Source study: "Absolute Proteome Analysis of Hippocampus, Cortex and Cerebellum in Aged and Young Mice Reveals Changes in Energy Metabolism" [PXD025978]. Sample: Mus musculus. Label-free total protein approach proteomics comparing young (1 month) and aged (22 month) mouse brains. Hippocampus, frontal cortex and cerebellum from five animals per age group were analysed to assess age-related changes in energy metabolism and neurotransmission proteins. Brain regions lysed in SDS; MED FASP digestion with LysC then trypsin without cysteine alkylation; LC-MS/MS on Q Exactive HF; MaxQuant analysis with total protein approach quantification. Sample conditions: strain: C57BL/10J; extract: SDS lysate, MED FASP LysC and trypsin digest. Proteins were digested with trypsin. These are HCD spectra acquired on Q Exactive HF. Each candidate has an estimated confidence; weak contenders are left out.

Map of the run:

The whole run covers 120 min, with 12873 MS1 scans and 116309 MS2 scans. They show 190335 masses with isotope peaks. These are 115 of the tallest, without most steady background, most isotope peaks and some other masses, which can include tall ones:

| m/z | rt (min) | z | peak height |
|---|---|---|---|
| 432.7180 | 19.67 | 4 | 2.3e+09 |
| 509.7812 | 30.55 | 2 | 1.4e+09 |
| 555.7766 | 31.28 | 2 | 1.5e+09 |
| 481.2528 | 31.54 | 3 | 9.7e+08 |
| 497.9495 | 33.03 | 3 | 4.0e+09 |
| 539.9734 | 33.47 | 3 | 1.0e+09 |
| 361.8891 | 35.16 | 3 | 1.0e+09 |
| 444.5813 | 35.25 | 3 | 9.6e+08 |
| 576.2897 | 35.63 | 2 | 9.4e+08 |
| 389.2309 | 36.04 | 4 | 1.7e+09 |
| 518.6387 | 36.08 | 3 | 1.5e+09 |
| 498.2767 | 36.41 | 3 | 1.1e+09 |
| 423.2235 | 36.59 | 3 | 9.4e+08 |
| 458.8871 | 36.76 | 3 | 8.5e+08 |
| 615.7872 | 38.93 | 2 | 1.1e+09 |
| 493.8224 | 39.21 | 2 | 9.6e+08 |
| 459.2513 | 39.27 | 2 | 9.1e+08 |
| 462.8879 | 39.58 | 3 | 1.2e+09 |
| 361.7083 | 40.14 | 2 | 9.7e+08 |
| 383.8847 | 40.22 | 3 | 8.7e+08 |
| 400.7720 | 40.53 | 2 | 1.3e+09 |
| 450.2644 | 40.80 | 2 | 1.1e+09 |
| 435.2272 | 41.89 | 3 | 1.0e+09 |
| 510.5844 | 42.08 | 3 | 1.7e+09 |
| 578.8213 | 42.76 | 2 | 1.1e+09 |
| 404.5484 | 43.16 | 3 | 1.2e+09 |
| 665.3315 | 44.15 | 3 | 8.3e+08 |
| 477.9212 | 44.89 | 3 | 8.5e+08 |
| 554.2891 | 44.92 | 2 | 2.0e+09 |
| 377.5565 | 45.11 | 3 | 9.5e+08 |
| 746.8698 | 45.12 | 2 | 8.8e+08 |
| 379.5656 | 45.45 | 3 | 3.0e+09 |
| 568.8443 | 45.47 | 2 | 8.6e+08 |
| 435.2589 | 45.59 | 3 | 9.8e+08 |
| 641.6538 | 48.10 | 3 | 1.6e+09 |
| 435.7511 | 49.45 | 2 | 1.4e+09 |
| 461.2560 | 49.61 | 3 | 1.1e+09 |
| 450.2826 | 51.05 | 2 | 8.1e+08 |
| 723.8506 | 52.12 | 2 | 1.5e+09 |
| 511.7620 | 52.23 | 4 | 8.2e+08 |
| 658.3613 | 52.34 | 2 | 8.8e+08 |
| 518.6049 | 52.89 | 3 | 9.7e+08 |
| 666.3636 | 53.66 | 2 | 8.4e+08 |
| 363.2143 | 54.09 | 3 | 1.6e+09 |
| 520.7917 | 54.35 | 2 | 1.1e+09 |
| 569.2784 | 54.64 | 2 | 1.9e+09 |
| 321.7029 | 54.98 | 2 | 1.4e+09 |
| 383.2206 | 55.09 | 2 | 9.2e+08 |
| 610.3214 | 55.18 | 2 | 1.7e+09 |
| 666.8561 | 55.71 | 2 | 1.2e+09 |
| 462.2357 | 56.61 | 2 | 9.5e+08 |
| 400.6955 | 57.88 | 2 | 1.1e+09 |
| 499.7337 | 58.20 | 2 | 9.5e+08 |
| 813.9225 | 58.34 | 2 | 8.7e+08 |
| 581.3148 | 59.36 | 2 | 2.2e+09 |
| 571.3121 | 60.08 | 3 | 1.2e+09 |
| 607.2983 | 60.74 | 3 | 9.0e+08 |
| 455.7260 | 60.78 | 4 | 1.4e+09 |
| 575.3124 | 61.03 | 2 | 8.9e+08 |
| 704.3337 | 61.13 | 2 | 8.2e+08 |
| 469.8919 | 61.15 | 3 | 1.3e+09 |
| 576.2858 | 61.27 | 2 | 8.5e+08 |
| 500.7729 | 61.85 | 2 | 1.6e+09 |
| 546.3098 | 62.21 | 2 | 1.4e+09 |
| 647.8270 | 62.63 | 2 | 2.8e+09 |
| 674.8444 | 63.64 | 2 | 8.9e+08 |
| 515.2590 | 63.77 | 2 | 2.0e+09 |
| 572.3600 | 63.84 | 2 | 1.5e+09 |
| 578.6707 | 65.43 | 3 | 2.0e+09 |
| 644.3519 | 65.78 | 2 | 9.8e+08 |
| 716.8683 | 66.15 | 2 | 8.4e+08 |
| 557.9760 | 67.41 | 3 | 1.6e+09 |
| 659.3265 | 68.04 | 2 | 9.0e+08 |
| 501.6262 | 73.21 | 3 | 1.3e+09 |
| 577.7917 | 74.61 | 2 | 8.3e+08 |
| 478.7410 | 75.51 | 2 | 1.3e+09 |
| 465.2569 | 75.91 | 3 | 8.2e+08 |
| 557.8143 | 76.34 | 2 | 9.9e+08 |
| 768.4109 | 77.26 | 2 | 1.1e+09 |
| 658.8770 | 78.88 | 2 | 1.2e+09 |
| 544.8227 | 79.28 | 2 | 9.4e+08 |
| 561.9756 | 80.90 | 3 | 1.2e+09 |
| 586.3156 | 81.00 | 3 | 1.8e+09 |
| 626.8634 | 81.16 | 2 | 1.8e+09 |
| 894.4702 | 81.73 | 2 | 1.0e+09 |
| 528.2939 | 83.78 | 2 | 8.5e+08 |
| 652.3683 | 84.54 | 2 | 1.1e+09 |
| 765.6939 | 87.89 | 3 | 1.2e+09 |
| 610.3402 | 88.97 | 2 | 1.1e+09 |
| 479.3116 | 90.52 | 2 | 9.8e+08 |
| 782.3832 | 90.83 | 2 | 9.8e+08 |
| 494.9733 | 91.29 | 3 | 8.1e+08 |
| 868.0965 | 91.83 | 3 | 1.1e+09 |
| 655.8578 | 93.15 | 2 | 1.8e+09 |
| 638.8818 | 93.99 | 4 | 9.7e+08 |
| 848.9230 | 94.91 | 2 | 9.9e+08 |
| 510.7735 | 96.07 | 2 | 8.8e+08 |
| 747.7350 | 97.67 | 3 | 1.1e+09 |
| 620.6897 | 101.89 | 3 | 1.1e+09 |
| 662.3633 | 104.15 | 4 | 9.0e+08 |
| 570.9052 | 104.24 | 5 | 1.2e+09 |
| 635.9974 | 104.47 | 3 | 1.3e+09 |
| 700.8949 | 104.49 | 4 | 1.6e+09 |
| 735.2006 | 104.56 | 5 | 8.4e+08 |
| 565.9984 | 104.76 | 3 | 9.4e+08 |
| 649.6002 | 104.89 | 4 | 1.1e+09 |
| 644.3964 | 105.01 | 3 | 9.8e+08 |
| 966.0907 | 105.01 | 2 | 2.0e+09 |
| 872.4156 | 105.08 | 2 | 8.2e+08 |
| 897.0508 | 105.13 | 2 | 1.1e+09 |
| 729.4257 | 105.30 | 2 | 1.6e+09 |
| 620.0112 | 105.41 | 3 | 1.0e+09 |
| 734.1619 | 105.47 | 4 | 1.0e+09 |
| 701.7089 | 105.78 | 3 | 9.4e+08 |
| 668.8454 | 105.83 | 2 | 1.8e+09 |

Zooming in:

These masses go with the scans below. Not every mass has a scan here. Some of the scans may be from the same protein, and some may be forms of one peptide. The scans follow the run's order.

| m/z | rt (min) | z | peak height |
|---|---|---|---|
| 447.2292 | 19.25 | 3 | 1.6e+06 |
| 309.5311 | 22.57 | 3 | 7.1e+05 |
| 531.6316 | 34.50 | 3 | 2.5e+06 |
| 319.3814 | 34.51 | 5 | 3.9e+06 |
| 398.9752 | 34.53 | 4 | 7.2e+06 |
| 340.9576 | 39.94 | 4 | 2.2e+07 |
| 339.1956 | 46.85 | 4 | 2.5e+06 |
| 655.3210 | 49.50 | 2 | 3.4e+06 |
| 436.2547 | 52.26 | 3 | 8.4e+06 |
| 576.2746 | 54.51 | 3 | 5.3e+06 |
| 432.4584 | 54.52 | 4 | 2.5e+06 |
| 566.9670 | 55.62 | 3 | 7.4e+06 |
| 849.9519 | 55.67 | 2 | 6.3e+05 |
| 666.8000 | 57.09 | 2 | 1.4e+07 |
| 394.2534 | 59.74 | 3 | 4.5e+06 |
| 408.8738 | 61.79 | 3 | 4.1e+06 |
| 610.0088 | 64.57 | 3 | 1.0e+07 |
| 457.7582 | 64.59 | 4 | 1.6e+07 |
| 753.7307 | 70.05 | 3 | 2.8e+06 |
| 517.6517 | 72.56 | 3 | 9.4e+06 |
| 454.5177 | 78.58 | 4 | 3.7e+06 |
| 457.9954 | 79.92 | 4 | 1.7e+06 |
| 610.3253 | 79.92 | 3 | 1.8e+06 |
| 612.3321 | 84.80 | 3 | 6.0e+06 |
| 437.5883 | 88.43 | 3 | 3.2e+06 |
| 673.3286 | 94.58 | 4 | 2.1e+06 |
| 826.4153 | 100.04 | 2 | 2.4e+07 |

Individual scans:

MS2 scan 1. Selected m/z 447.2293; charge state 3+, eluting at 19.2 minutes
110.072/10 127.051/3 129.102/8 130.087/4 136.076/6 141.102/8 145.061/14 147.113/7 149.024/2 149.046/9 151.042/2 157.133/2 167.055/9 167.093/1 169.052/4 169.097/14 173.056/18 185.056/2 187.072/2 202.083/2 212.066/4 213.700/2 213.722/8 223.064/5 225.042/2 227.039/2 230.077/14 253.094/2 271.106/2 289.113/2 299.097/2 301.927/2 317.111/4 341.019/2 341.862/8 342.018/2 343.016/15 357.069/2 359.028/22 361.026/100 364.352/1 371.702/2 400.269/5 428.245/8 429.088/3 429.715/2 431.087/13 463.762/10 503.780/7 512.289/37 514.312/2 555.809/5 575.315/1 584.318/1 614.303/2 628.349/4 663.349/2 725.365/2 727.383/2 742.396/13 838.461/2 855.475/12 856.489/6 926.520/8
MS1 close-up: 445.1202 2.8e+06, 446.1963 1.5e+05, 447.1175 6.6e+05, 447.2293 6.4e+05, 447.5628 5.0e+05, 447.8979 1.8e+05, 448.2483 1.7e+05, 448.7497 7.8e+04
Putative peptide: N(deam)GGSPALNNNPRK, very strong, 98%
Protein: Phospholipid phosphatase 3 (Plpp3, Q99JY8)
Fragment matches: y1 (147.113), y3 (400.269), y4 (514.312), y5 (628.349), y6 (742.396), y6 2+ (371.702), y7 (855.475), y7 2+ (428.245), y8 (926.520), y8 2+ (463.762), y9 2+ (512.289), y10 2+ (555.809), y11 2+ (584.318), b2 (173.056), b3 (230.077), b4 (317.111), y1-H2O (129.102), y1-NH3 (130.087), y6-NH3 (725.365), y7-NH3 (838.461), y9-NH3 2+ (503.780), y11-H2O 2+ (575.315), b3-H2O (212.066), b4-H2O (299.097), a2 (145.061), a3 (202.083), a4 (289.113)

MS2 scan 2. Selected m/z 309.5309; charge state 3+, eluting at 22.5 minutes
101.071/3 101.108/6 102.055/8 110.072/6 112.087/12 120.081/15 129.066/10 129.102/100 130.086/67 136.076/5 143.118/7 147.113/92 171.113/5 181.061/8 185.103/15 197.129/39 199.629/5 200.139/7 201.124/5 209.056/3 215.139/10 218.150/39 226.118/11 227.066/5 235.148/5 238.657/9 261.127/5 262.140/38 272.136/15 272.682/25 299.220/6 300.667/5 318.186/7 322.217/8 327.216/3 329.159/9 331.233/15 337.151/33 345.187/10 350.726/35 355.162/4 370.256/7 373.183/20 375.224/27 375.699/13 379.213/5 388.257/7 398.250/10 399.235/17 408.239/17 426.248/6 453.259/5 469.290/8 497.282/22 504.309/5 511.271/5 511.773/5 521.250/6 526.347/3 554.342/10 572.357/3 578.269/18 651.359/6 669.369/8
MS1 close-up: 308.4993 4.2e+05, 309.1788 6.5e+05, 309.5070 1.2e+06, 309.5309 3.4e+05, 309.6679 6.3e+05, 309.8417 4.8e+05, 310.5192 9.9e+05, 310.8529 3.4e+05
Putative peptide: PRATAVLAK, very strong, 99%
Protein: Ubiquitin-conjugating enzyme E2 variant 1 (Ube2v1, Q9CZY3)
Fragment matches: y1 (147.113), y2 (218.150), y3 (331.233), b4 (426.248), b5 (497.282), y1-H2O (129.102), y1-NH3 (130.086), y2-H2O (200.139), y2-NH3 (201.124), b4-H2O (408.239), a4 (398.250), a5 (469.290), Imm-K (101.108), Imm-R-NH3 (112.087)

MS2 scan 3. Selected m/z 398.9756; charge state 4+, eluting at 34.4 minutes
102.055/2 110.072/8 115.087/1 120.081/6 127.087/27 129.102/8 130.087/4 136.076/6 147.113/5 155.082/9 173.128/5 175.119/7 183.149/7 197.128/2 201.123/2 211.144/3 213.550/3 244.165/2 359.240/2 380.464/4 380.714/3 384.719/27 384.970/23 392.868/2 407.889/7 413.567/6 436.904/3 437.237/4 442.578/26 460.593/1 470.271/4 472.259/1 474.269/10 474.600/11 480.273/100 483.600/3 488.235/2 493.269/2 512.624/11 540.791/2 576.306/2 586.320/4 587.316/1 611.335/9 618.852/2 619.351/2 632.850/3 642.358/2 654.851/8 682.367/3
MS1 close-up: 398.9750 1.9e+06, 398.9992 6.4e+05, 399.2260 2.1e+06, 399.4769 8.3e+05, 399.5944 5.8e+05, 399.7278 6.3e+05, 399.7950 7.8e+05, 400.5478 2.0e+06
Putative peptide: GPLSPRFRGEHALR, very strong, 99%
Protein: NADH dehydrogenase [ubiquinone] iron-sulfur protein 8, mitochondrial (Ndufs8, Q8K3J1)
Fragment matches: y1 (175.119), y3 (359.240), y6 (682.367), y8 2+ (493.269), y10 3+ (413.567), y11 3+ (442.578), y12 3+ (480.273), y13 3+ (512.624), y13 4+ (384.719), b2 (155.082), y10-NH3 2+ (611.335), y11-NH3 2+ (654.851), a2 (127.087), internal LS-CO (173.128), internal PL-CO (183.149), internal LS (201.123), internal PL (211.144), Imm-E (102.055), Imm-H (110.072), Imm-F (120.081), y13 4+ isotope (384.970)

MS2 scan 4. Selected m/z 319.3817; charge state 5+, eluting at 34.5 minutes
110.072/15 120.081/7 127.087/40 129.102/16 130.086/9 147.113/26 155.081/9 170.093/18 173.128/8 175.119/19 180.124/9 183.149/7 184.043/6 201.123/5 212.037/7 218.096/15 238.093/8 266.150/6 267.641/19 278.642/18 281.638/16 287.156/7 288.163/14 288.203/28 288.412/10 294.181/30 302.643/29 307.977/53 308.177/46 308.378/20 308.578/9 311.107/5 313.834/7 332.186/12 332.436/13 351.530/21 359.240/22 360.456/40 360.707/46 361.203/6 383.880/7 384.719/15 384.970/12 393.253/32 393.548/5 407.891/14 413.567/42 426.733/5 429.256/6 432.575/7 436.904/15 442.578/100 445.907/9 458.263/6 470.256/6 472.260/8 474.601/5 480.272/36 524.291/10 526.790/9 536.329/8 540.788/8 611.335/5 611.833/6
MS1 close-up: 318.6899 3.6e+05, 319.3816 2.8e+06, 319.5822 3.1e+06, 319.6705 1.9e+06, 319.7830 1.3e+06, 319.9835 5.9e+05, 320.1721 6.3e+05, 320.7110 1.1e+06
The same neutral mass as scan 3, in a different charge state and at about the same time. Recurring here: scan 3's b2, y1, y3, y10 3+, y11 3+ and y12 3+.
Putative peptide: GPLSPRFRGEHALR, strong, 90%
Protein: NADH dehydrogenase [ubiquinone] iron-sulfur protein 8, mitochondrial (Ndufs8, Q8K3J1)
Fragment matches: y1 (175.119), y2 (288.203), y3 (359.240), y3 2+ (180.124), y10 3+ (413.567), y11 3+ (442.578), y12 3+ (480.272), y13 5+ (307.977), b2 (155.081), y10-NH3 2+ (611.335), b10-NH3 2+ (540.788), a2 (127.087), Imm-H (110.072), Imm-F (120.081), y13 5+ isotope (308.177), y13 5+ 2nd isotope (308.378), y13 5+ 3rd isotope (308.578), y10-NH3 2+ isotope (611.833)

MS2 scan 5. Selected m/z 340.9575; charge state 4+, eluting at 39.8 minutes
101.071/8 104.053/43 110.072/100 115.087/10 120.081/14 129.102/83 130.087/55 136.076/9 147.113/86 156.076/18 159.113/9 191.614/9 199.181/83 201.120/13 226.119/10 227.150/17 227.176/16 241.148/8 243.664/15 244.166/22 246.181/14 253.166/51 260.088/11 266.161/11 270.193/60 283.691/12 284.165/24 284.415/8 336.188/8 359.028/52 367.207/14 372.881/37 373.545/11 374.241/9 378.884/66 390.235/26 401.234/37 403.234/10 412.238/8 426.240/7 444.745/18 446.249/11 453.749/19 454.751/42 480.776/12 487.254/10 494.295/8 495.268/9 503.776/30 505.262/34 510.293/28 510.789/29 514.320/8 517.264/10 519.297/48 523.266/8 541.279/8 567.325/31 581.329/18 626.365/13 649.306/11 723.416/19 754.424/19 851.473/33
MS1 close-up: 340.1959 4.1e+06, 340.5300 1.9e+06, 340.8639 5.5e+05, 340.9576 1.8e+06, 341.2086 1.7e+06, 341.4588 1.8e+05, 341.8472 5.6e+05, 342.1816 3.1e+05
Putative peptide: none found

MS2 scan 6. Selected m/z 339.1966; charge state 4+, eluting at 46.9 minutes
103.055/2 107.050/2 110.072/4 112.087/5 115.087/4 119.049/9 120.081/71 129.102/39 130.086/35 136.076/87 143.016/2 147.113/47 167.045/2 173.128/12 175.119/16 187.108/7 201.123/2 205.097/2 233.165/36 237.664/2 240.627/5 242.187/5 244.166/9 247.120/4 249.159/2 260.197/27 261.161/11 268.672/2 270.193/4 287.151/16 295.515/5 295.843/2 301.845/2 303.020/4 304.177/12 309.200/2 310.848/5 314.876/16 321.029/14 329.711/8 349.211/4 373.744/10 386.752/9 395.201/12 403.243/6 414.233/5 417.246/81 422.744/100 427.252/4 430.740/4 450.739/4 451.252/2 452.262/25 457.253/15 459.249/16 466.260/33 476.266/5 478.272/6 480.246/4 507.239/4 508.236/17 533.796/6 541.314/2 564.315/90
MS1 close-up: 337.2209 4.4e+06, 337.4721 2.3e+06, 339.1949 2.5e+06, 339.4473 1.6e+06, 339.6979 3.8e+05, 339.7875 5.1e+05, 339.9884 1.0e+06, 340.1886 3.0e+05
Putative peptide: FRVVRADSYLK, very strong, 99%
Protein: Protein N-terminal glutamine amidohydrolase (Ntaq1, Q80WB5)
Fragment matches: y1 (147.113), y2 (260.197), y8 2+ (476.266), b2 (304.177), b3 (403.243), b5 2+ (329.711), b7 2+ (422.744), b8 2+ (466.260), y1-H2O (129.102), y1-NH3 (130.086), y2-H2O (242.187), b2-NH3 (287.151), b7-NH3 2+ (414.233), b8-H2O 2+ (457.253), Imm-R-NH3 (112.087), Imm-F (120.081), Imm-Y (136.076)

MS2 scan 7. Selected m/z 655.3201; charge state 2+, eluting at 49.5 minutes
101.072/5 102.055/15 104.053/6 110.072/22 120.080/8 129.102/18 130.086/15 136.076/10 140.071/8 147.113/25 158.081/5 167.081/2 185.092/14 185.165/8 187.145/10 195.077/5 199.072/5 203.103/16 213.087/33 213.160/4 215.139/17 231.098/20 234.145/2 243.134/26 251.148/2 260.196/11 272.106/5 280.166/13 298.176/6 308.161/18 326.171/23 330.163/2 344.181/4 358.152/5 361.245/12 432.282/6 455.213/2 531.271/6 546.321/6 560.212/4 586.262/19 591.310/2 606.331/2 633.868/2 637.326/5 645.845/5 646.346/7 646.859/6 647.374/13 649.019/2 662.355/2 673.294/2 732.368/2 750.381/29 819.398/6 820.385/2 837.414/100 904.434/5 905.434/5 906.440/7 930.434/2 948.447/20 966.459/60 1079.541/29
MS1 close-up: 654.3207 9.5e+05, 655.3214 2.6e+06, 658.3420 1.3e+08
Putative peptide: ETLESCTNATLK, very strong, 99%
Protein: Cationic amino acid transporter 2 (Slc7a2, P18581)
Fragment matches: y1 (147.113), y2 (260.196), y3 (361.245), y4 (432.282), y5 (546.321), y6 (647.374), y7 (750.381), y8 (837.414), y9 (966.459), y10 (1079.541), b2 (231.098), b3 (344.181), y1-H2O (129.102), y1-NH3 (130.086), y7-H2O (732.368), y8-H2O (819.398), y8-NH3 (820.385), y9-H2O (948.447), y10-H2O 2+ (531.271), b2-H2O (213.087), b3-H2O (326.171), b4-H2O (455.213), a1 (102.055), a2 (203.103), internal TL-CO (187.145), internal TL (215.139), internal LE (243.134)

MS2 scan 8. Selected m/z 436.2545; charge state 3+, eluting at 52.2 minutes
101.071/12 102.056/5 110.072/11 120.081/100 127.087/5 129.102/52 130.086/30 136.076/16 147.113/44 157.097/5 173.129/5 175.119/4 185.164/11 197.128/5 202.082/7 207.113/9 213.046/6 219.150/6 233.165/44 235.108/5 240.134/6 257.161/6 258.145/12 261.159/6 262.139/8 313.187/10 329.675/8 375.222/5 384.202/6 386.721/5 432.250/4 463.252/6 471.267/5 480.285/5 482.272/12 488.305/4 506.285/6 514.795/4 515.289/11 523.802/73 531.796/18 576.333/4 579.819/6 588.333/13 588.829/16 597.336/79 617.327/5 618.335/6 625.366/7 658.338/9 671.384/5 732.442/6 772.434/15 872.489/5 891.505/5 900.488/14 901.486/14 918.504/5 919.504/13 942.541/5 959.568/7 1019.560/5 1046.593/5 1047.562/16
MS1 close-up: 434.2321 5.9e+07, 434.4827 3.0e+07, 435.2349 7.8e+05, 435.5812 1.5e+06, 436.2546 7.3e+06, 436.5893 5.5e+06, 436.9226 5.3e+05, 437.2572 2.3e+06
Putative peptide: IFSNIRISTQK, very strong, 99%
Protein: Caveolin-1 (Cav1, P49817)
Fragment matches: y1 (147.113), y4 (463.252), y5 (576.333), y6 (732.442), y8 (959.568), y8 2+ (480.285), y9 (1046.593), y9 2+ (523.802), y10 2+ (597.336), b2 (261.159), y1-H2O (129.102), y1-NH3 (130.086), y2-H2O (257.161), y2-NH3 (258.145), y8-NH3 (942.541), y9-H2O 2+ (514.795), y9-NH3 2+ (515.289), y10-H2O 2+ (588.333), y10-NH3 2+ (588.829), a2 (233.165), internal SN (202.082), internal FS-CO (207.113), internal FS (235.108), internal SNIR (471.267), Imm-Q (101.071), Imm-F (120.081)

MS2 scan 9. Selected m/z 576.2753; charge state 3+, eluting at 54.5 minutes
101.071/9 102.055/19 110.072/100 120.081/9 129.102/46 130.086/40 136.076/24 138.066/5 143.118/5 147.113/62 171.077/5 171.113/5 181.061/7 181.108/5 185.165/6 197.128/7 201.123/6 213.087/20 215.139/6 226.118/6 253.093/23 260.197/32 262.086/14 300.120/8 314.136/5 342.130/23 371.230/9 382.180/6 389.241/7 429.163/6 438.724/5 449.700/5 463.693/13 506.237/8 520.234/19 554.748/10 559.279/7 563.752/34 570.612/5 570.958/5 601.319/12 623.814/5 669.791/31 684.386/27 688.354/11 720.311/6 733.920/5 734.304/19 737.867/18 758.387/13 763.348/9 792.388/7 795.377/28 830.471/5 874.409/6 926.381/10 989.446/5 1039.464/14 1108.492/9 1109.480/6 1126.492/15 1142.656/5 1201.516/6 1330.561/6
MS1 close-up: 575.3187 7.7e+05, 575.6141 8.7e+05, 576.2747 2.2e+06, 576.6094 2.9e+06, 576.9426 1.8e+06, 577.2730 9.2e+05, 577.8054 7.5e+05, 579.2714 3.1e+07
Putative peptide: HDLDRDCALSPDELK, very strong, 99%
Protein: Mitochondrial Rho GTPase 1 (Rhot1, Q8BG51)
Fragment matches: y1 (147.113), y2 (260.197), y3 (389.241), y5 (601.319), y6 (688.354), y11 2+ (623.814), y13 2+ (737.867), y14 2+ (795.377), b2 (253.093), b8 (926.381), b8 2+ (463.693), b9 (1039.464), b9 2+ (520.234), b10 (1126.492), b10 2+ (563.752), b12 2+ (669.791), y1-H2O (129.102), y1-NH3 (130.086), y3-H2O (371.230), b10-H2O (1108.492), b10-H2O 2+ (554.748), internal LS (201.123), internal PD (213.087), internal SPD (300.120), internal PDE (342.130), internal SPDE (429.163), Imm-E (102.055), Imm-H (110.072)

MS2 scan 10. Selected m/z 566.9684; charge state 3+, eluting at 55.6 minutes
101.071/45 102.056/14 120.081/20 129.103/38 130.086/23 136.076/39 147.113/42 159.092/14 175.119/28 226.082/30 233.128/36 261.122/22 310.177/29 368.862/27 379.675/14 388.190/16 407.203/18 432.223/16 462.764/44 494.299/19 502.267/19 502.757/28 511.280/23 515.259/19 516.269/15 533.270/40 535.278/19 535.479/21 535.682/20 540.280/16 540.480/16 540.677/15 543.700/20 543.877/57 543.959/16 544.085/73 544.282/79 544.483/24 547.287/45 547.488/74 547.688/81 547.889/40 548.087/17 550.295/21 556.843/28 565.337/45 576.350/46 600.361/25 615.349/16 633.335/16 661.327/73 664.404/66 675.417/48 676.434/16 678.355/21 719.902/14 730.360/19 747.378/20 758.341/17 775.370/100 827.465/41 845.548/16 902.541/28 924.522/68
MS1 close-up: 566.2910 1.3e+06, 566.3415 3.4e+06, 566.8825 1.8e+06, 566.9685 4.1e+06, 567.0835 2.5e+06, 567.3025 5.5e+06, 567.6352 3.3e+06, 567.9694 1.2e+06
Putative peptide: SRSTTQNPYVAALYK, very strong, 99%
Protein: Phospholipid phosphatase 3 (Plpp3, Q99JY8)
Fragment matches: y1 (147.113), y2 (310.177), y4 (494.299), y5 (565.337), y6 (664.404), y7 (827.465), y8 (924.522), y8 2+ (462.764), b4 (432.223), b5 (533.270), b6 (661.327), b7 (775.370), b7 2+ (388.190), y1-H2O (129.103), y1-NH3 (130.086), b5-H2O (515.259), b7-NH3 (758.341), b7-NH3 2+ (379.675), a6 (633.335), a7 (747.378), internal PYVAA (502.267), internal PYVAAL (615.349), Imm-Q (101.071), Imm-Y (136.076)

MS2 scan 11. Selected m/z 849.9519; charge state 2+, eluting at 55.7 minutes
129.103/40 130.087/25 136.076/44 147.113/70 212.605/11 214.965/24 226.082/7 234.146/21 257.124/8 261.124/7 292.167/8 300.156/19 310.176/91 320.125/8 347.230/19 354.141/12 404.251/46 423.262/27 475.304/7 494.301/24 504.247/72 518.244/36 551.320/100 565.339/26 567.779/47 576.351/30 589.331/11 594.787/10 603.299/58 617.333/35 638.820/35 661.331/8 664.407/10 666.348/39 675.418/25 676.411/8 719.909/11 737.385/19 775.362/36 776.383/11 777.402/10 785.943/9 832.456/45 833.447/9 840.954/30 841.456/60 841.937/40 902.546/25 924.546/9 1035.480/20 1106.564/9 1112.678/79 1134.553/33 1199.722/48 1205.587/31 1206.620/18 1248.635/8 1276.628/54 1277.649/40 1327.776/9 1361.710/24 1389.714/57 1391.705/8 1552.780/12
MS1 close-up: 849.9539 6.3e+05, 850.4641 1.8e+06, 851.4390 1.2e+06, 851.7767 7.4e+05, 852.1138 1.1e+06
Same neutral mass as scan 10, at another charge and at about the same time. Shared peaks include scan 10's b6, b7, y1, y2, y4, y5 and y6.
Putative peptide: SRSTTQNPYVAALYK, strong, 90%
Protein: Phospholipid phosphatase 3 (Plpp3, Q99JY8)
Fragment matches: y1 (147.113), y2 (310.176), y3 (423.262), y4 (494.301), y5 (565.339), y6 (664.407), b6 (661.331), b7 (775.362), b9 (1035.480), b9 2+ (518.244), b10 (1134.553), b10 2+ (567.779), b11 (1205.587), b11 2+ (603.299), b12 (1276.628), b12 2+ (638.820), b13 (1389.714), b14 (1552.780), y1-H2O (129.103), y1-NH3 (130.087), y2-H2O (292.167), b11-NH3 2+ (594.787), a10 (1106.564), a12 (1248.635), a13 (1361.710), p-H2O 2+ (840.954), internal PY (261.124), Imm-Y (136.076)

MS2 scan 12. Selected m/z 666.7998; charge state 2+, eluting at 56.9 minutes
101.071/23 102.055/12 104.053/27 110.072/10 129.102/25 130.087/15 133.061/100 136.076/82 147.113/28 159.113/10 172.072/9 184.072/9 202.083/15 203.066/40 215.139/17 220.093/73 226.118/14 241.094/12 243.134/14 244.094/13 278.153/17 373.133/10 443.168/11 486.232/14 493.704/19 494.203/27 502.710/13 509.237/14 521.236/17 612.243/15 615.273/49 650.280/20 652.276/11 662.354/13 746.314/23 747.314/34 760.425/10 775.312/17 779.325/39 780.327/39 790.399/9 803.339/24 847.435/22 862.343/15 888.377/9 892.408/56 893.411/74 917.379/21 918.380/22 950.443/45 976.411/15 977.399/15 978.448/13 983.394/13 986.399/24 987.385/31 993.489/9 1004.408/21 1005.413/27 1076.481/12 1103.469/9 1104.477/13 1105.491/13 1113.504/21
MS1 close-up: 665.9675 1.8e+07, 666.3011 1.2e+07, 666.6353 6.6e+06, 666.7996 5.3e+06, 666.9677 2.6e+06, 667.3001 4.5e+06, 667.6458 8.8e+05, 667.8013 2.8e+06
Putative peptide: LPQPPEGQCYSN, strong, 90%
Protein: Ubiquitin-conjugating enzyme E2 variant 1 (Ube2v1, Q9CZY3)
Fragment matches: y1 (133.061), y2 (220.093), b6 (662.354), b8 (847.435), b9 (950.443), b10 (1113.504), y2-H2O (202.083), y2-NH3 (203.066), internal PPEGQ (509.237), internal PPEGQC (612.243), Imm-Q (101.071), Imm-E (102.055), Imm-Y (136.076)

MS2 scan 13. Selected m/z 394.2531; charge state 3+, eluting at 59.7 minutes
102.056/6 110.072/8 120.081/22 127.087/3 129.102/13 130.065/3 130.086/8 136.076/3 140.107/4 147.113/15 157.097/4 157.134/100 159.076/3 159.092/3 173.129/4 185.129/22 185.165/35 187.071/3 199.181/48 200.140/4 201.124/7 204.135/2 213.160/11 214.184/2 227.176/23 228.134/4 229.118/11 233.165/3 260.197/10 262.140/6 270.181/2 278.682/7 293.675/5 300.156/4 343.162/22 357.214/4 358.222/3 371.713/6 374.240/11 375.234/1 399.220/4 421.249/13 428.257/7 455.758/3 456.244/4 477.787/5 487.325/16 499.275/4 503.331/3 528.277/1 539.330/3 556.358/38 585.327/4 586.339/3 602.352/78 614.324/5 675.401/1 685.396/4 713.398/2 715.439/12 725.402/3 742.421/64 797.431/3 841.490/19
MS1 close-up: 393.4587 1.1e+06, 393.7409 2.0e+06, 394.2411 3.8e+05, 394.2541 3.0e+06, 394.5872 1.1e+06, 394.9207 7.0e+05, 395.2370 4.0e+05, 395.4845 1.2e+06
Putative peptide: ILLVGEPRVGK, very strong, 99%
Protein: Mitochondrial Rho GTPase 1 (Rhot1, Q8BG51)
Fragment matches: y1 (147.113), y2 (204.135), y5 (556.358), y5 2+ (278.682), y6 (685.396), y7 (742.421), y7 2+ (371.713), y8 (841.490), y8 2+ (421.249), y9 2+ (477.787), b2 (227.176), y1-H2O (129.102), y1-NH3 (130.086), y5-NH3 (539.330), y7-NH3 (725.402), a2 (199.181), internal LVG (270.181), Imm-E (102.056)

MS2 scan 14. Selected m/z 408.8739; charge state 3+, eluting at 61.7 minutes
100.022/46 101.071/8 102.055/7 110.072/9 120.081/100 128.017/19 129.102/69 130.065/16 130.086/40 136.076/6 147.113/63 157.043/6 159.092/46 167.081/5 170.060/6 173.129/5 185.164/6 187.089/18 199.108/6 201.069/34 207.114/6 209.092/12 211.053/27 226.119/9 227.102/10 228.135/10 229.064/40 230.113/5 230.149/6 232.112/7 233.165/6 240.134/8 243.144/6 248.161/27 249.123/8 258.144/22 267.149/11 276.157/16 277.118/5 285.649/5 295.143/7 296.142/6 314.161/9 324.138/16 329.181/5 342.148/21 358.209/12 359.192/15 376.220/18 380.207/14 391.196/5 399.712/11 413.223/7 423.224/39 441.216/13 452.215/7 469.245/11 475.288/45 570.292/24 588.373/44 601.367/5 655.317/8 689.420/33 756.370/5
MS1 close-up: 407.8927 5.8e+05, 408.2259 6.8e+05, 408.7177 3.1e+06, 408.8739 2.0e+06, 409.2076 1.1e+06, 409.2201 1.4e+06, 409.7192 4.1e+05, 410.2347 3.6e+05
Putative peptide: NKPEWFFEK, very strong, 99%
Protein: Glutathione S-transferase omega-1 (Gsto1, O09131)
Fragment matches: y1 (147.113), y2 (276.157), y3 (423.224), y4 (570.292), y4 2+ (285.649), y5 (756.370), b2 (243.144), b4 (469.245), b5 (655.317), y1-H2O (129.102), y1-NH3 (130.086), y2-H2O (258.144), b2-NH3 (226.119), b4-NH3 (452.215), Imm-E (102.055), Imm-F (120.081), Imm-W (159.092)

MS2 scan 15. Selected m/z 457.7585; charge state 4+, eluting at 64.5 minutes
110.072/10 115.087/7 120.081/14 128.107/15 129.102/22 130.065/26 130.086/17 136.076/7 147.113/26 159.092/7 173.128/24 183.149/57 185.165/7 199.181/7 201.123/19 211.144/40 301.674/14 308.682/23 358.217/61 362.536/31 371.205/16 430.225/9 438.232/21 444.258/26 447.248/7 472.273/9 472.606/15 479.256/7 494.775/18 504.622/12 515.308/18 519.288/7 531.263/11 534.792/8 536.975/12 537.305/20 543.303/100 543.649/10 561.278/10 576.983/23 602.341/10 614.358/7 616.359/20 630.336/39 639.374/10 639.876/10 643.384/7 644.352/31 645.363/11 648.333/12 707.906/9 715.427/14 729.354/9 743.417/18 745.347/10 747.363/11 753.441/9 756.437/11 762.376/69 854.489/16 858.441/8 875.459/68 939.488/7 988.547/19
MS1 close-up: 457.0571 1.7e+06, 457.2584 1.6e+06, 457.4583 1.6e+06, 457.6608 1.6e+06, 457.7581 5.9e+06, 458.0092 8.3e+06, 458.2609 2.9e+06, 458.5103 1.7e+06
Putative peptide: VTSRWIPLINERTDK, very strong, 99%
Protein: Mitochondrial Rho GTPase 1 (Rhot1, Q8BG51)
Fragment matches: y1 (147.113), y4 (519.288), y5 (648.333), y6 (762.376), y7 (875.459), y7 2+ (438.232), y8 (988.547), y8 2+ (494.775), y9 2+ (543.303), y9 3+ (362.536), y14 3+ (576.983), b2 (201.123), b4 (444.258), b5 (630.336), b6 (743.417), y1-H2O (129.102), y1-NH3 (130.086), y6-NH3 (745.347), y7-NH3 (858.441), y9-NH3 2+ (534.792), a2 (173.128), a5 (602.341), a6 (715.427), internal IP-CO (183.149), internal IP (211.144), Imm-W (159.092)

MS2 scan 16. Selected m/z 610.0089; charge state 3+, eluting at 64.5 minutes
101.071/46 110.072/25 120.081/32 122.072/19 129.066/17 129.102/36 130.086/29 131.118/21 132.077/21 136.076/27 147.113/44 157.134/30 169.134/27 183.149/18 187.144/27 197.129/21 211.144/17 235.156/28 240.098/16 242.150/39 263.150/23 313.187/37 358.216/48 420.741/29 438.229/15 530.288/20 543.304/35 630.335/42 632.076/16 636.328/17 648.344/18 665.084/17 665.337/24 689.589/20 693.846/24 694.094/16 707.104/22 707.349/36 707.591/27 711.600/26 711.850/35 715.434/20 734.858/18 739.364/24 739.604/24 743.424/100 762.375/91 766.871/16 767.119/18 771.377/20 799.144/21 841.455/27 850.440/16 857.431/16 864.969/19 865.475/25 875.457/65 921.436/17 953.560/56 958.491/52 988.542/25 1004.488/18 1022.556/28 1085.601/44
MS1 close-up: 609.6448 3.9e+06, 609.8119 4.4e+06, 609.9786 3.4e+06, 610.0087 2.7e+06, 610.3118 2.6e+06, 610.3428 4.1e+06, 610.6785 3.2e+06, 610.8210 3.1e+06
The same neutral mass as scan 15, at another charge and at about the same time. The peaks in common include scan 15's b5, b6, y1, y6, y7, y7 2+, y8 and y9 2+.
Putative peptide: VTSRWIPLINERTDK, very strong, 99%
Protein: Mitochondrial Rho GTPase 1 (Rhot1, Q8BG51)
Fragment matches: y1 (147.113), y6 (762.375), y7 (875.457), y7 2+ (438.229), y8 (988.542), y9 (1085.601), y9 2+ (543.304), y14 2+ (864.969), b5 (630.335), b6 (743.424), b7 2+ (420.741), b8 (953.560), b14 2+ (841.455), y1-H2O (129.102), y1-NH3 (130.086), y14 2+ isotope (865.475)

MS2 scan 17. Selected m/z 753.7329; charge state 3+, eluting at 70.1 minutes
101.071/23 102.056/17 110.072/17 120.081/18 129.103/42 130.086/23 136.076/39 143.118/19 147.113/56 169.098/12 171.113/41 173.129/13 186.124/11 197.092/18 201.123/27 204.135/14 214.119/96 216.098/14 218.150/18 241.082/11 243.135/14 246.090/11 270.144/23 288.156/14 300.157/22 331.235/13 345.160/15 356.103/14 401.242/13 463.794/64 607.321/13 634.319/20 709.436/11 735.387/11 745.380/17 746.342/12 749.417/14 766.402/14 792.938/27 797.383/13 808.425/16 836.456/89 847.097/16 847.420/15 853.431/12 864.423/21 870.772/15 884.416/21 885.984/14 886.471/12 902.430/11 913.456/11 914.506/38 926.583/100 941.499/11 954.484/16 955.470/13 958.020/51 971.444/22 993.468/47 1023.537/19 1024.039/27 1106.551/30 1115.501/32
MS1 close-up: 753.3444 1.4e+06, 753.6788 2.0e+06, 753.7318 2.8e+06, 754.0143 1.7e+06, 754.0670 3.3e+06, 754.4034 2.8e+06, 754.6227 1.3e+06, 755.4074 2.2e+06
Compared with scan 2, the neutral mass is about 1332.61 Da heavier. Recurring here: that scan's y1, y2 and y3.
Putative peptide: VNMSGVSSSNGVVDPRATAVLAK, very strong, 99%
Protein: Ubiquitin-conjugating enzyme E2 variant 1 (Ube2v1, Q9CZY3)
Fragment matches: y1 (147.113), y2 (218.150), y3 (331.235), y9 (926.583), y9 2+ (463.794), y15 2+ (749.417), y16 2+ (792.938), y17 2+ (836.456), y18 2+ (885.984), y19 2+ (914.506), y20 2+ (958.020), y21 2+ (1023.537), b2 (214.119), b3 (345.160), y1-H2O (129.103), y1-NH3 (130.086), y2-NH3 (201.123), b2-NH3 (197.092), a2 (186.124), internal NM (246.090), y21 2+ isotope (1024.039)
Probable co-eluting peptide: VAELEEEQSQGSSSYSDWVK [z=3] - b2 (171.113), b3 (300.157), y5 (634.319), y6 (797.383), y7 (884.416), y8 (971.444), y10 (1115.501)

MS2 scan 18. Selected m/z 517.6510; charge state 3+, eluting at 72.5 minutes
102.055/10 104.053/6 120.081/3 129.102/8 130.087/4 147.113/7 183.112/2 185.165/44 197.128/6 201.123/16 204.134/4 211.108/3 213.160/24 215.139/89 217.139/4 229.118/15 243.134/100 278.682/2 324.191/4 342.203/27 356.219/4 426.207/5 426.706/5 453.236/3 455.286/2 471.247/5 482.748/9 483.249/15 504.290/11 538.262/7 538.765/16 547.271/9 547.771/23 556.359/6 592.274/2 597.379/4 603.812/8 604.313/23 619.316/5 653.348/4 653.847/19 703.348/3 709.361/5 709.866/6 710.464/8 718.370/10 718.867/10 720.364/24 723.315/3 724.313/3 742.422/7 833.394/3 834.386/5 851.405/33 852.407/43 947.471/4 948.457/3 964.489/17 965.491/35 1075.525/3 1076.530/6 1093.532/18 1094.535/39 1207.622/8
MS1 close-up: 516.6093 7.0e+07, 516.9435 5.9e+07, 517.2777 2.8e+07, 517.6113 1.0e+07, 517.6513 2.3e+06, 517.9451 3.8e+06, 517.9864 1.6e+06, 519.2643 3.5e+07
Against scan 13, this peptide measures about 370.19 Da heavier. Recurring here: scan 13's y1, y2, y5, y5 2+ and y7. Shifted by that mass: scan 13's b2 to 597.379 (b5 here).
Putative peptide: DVRILLVGEPRVGK, strong, 90%
Protein: Mitochondrial Rho GTPase 1 (Rhot1, Q8BG51)
Fragment matches: y1 (147.113), y2 (204.134), y5 (556.359), y5 2+ (278.682), y7 (742.422), b5 (597.379), b6 (710.464), y1-H2O (129.102), y1-NH3 (130.087), Imm-E (102.055)

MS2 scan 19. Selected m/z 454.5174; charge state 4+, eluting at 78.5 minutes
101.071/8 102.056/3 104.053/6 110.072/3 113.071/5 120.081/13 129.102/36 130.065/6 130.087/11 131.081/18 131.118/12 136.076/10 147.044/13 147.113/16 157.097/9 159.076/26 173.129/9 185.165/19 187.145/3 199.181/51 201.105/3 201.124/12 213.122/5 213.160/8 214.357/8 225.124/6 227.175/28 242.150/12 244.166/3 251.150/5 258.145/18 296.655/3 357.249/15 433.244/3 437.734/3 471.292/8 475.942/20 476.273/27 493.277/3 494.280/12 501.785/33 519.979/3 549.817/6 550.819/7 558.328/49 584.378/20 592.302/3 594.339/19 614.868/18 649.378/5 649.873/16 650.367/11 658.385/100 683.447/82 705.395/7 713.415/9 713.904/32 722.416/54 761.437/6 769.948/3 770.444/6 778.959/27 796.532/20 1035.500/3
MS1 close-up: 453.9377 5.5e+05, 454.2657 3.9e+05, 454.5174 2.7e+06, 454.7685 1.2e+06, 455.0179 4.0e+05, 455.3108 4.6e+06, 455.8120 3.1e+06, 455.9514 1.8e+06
Putative peptide: TGVLQSLLGRNLMRQK picked at isotope +1, very strong, 99%
Protein: Mitochondrial Rho GTPase 1 (Rhot1, Q8BG51)
Fragment matches: y1 (147.113), y8 2+ (501.785), y9 2+ (558.328), y10 2+ (614.868), y11 2+ (658.385), y12 2+ (722.416), y13 2+ (778.959), b2 (159.076), b3 (258.145), b14 2+ (770.444), y1-H2O (129.102), y1-NH3 (130.087), y8-NH3 2+ (493.277), y9-NH3 2+ (549.817), y11-H2O 2+ (649.378), y11-NH3 2+ (649.873), y12-H2O 2+ (713.415), y12-NH3 2+ (713.904), y13-H2O 2+ (769.948), b14-H2O 2+ (761.437), a2 (131.081), internal GV (157.097), internal SL-CO (173.129), internal VL-CO (185.165), internal LL-CO (199.181), internal SL (201.124), internal VL (213.160), internal LL (227.175), internal LQ (242.150), Imm-Q (101.071), Imm-M (104.053)

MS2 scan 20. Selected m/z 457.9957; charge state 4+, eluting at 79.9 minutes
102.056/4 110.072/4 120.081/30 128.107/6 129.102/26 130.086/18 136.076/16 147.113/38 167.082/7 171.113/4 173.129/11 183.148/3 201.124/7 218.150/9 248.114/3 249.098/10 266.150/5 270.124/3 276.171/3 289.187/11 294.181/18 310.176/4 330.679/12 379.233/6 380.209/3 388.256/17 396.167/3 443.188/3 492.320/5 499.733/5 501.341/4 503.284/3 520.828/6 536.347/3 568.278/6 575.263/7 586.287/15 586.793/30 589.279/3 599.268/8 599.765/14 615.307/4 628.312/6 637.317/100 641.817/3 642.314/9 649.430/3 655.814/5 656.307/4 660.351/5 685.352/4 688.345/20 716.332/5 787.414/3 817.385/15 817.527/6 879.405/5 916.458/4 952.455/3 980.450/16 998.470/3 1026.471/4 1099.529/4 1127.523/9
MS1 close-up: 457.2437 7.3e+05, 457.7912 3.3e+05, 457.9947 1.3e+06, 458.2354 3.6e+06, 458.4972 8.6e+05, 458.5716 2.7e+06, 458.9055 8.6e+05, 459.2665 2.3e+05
Putative peptide: QHFMDSRIPCLIVAAK, strong, 90%
Protein: Mitochondrial Rho GTPase 1 (Rhot1, Q8BG51)
Fragment matches: y1 (147.113), y2 (218.150), y3 (289.187), y4 (388.256), y5 (501.341), y1-H2O (129.102), y1-NH3 (130.086), y2-NH3 (201.124), b2-H2O (248.114), b2-NH3 (249.098), b3-NH3 (396.167), b7-NH3 2+ (443.188), b8-NH3 2+ (499.733), b10-H2O 2+ (599.268), b10-NH3 2+ (599.765), b11-H2O 2+ (655.814), b11-NH3 2+ (656.307), Imm-H (110.072), Imm-F (120.081)
Probable co-eluting peptide: VTCRDLVEYFK [z=3] - y2 (294.181), b5 (575.263), y4 (586.287), y5 (685.352), b6 (688.345), b7 (787.414), b8 (916.458)

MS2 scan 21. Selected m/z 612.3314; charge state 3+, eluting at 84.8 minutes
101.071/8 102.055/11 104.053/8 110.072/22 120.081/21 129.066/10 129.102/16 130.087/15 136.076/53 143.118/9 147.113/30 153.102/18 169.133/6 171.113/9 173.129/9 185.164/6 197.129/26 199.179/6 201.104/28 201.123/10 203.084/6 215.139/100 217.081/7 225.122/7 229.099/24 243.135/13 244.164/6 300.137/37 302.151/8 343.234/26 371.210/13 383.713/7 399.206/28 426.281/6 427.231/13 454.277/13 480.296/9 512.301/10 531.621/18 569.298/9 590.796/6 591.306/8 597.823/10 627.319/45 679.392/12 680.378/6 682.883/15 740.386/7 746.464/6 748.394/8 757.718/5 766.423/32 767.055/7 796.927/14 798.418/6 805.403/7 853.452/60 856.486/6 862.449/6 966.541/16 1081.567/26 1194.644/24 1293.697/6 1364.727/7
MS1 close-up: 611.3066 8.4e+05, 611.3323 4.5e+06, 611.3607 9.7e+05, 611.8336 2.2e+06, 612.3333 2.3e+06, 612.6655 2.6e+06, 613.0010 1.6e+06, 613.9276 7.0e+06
Putative peptide: EIPMAVLDISSAQHPVK, very strong, 99%
Protein: Plexin domain-containing protein 1 (Plxdc1, Q91ZV7)
Fragment matches: y1 (147.113), y3 (343.234), y4 (480.296), y6 (679.392), y7 (766.423), y7 2+ (383.713), y8 (853.452), y8 2+ (427.231), y9 (966.541), y10 (1081.567), y11 (1194.644), y11 2+ (597.823), y12 (1293.697), y13 (1364.727), y13 2+ (682.883), y14 2+ (748.394), y15 2+ (796.927), y15 3+ (531.621), b2 (243.135), y1-H2O (129.102), y1-NH3 (130.087), b2-H2O (225.122), a1 (102.055), a2 (215.139), internal AV-CO (143.118), internal PV-CO (169.133), internal AV (171.113), internal IS-CO (173.129), internal PV (197.129), internal PM-CO (201.104), internal IS (201.123), internal MA (203.084), internal PM (229.099), internal PMA (300.137), internal MAV (302.151), internal PMAV (399.206), internal PMAVLD (627.319), Imm-Q (101.071), Imm-M (104.053), Imm-H (110.072)

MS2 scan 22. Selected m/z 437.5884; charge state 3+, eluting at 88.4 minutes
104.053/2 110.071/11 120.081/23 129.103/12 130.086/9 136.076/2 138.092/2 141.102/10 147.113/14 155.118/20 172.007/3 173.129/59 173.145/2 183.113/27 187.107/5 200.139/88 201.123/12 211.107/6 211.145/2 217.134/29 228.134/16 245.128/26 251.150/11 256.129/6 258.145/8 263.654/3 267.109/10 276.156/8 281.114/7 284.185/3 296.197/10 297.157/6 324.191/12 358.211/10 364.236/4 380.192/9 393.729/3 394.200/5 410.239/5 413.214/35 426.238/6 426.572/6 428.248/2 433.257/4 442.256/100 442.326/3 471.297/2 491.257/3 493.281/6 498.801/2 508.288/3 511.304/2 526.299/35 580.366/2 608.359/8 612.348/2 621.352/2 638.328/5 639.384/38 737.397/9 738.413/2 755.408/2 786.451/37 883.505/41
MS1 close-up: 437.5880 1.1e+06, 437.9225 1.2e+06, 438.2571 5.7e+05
Putative peptide: NLSLPFILHEK, very strong, 99%
Protein: Cationic amino acid transporter 2 (Slc7a2, P18581)
Fragment matches: y1 (147.113), y2 (276.156), y3 (413.214), y4 (526.299), y4 2+ (263.654), y5 (639.384), y6 (786.451), y6 2+ (393.729), y7 (883.505), y7 2+ (442.256), y8 2+ (498.801), b2 (228.134), b4 (428.248), y1-H2O (129.103), y1-NH3 (130.086), y2-H2O (258.145), y4-H2O (508.288), b2-NH3 (211.107), b3-H2O (297.157), b4-H2O (410.239), a2 (200.139), internal LS-CO (173.129), internal LS-H2O (183.113), internal LS (201.123), internal LP (211.145), internal PF-CO (217.134), internal PF (245.128), internal LH (251.150), internal HE (267.109), internal LPF (358.211), internal ILH (364.236), internal LHE (380.192), internal LPFI (471.297), internal ILHE (493.281), internal FILH (511.304), internal PFILH (608.359), internal PFILHE (737.397), Imm-H (110.071), Imm-F (120.081)

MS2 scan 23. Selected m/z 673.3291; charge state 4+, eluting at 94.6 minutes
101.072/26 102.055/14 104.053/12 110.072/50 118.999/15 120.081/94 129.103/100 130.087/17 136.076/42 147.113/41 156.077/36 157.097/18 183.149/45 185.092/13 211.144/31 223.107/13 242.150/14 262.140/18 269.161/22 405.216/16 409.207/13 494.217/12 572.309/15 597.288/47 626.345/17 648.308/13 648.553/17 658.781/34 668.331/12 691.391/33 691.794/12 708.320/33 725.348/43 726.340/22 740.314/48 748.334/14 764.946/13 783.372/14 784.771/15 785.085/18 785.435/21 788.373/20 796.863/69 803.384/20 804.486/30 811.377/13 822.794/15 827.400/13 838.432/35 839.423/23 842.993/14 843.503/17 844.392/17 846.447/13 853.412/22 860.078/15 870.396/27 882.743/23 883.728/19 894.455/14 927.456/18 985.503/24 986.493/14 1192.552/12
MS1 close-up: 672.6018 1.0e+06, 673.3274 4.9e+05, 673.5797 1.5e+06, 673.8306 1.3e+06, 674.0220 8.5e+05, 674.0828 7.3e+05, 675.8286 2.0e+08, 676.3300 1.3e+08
Putative peptide: IPPDCTTELNHHAYLFLQSTFDK, strong, 90%
Protein: Mitochondrial Rho GTPase 1 (Rhot1, Q8BG51)
Fragment matches: y1 (147.113), y2 (262.140), y3 (409.207), y5 (597.288), y6 (725.348), y7 (838.432), y8 (985.503), b2 (211.144), b14 2+ (796.863), b15 2+ (853.412), y1-H2O (129.103), y1-NH3 (130.087), y6-NH3 (708.320), b4-H2O (405.216), b15-H2O 2+ (844.392), a2 (183.149), internal LQ (242.150), Imm-Q (101.072), Imm-E (102.055), Imm-H (110.072), Imm-F (120.081), Imm-Y (136.076)

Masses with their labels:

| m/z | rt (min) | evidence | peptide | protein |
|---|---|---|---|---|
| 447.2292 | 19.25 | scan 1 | N(deam)GGSPALNNNPRK | Plpp3 |
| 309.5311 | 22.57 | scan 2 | PRATAVLAK | Ube2v1 |
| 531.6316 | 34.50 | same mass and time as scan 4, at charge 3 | GPLSPRFRGEHALR | Ndufs8 |
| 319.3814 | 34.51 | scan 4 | GPLSPRFRGEHALR | Ndufs8 |
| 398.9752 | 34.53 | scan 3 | GPLSPRFRGEHALR | Ndufs8 |
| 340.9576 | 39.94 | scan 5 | unknown | - |
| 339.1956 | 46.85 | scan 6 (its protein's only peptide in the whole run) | FRVVRADSYLK | Ntaq1 (rests on one peptide) |
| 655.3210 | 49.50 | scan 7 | ETLESCTNATLK | Slc7a2 |
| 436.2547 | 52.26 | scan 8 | IFSNIRISTQK | Cav1 |
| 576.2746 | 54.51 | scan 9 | HDLDRDCALSPDELK | Rhot1 |
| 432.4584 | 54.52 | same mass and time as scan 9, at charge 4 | HDLDRDCALSPDELK | Rhot1 |
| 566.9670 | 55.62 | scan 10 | SRSTTQNPYVAALYK | Plpp3 |
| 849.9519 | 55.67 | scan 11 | SRSTTQNPYVAALYK | Plpp3 |
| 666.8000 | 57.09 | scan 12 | LPQPPEGQCYSN | Ube2v1 |
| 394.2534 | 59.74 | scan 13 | ILLVGEPRVGK | Rhot1 |
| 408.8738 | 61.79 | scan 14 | NKPEWFFEK | Gsto1 |
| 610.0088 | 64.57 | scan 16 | VTSRWIPLINERTDK | Rhot1 |
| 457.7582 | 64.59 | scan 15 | VTSRWIPLINERTDK | Rhot1 |
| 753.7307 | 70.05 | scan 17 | VNMSGVSSSNGVVDPRATAVLAK | Ube2v1 |
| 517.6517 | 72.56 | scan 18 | DVRILLVGEPRVGK | Rhot1 |
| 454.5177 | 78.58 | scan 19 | TGVLQSLLGRNLMRQK picked at isotope +1 | Rhot1 |
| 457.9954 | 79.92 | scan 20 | QHFMDSRIPCLIVAAK | Rhot1 |
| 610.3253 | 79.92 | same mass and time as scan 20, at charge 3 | QHFMDSRIPCLIVAAK | Rhot1 |
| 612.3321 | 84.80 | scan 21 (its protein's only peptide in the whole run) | EIPMAVLDISSAQHPVK | Plxdc1 (rests on one peptide) |
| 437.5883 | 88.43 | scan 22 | NLSLPFILHEK | Slc7a2 |
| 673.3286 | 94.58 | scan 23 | IPPDCTTELNHHAYLFLQSTFDK | Rhot1 |
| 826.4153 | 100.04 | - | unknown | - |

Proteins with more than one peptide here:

- Scans 1, 10 and 11: 2 peptides of Phospholipid phosphatase 3 (Plpp3, Q99JY8). These scans cover residues 16-28 and 115-129 of its 312 residues.
- Scans 2, 12 and 17: 3 peptides of Ubiquitin-conjugating enzyme E2 variant 1 (Ube2v1, Q9CZY3). These scans cover residues 88-110 and 136-147 of its 147 residues.
- Scans 7 and 22: 2 peptides of Cationic amino acid transporter 2 (Slc7a2, P18581). These scans cover residues 449-460 and 643-653 of its 657 residues.
- Scans 9, 13, 15, 16, 18, 19, 20 and 23: 7 peptides of Mitochondrial Rho GTPase 1 (Rhot1, Q8BG51). These scans cover residues 17-30, 106-120, 306-343, 445-460 and 526-541 of its 631 residues.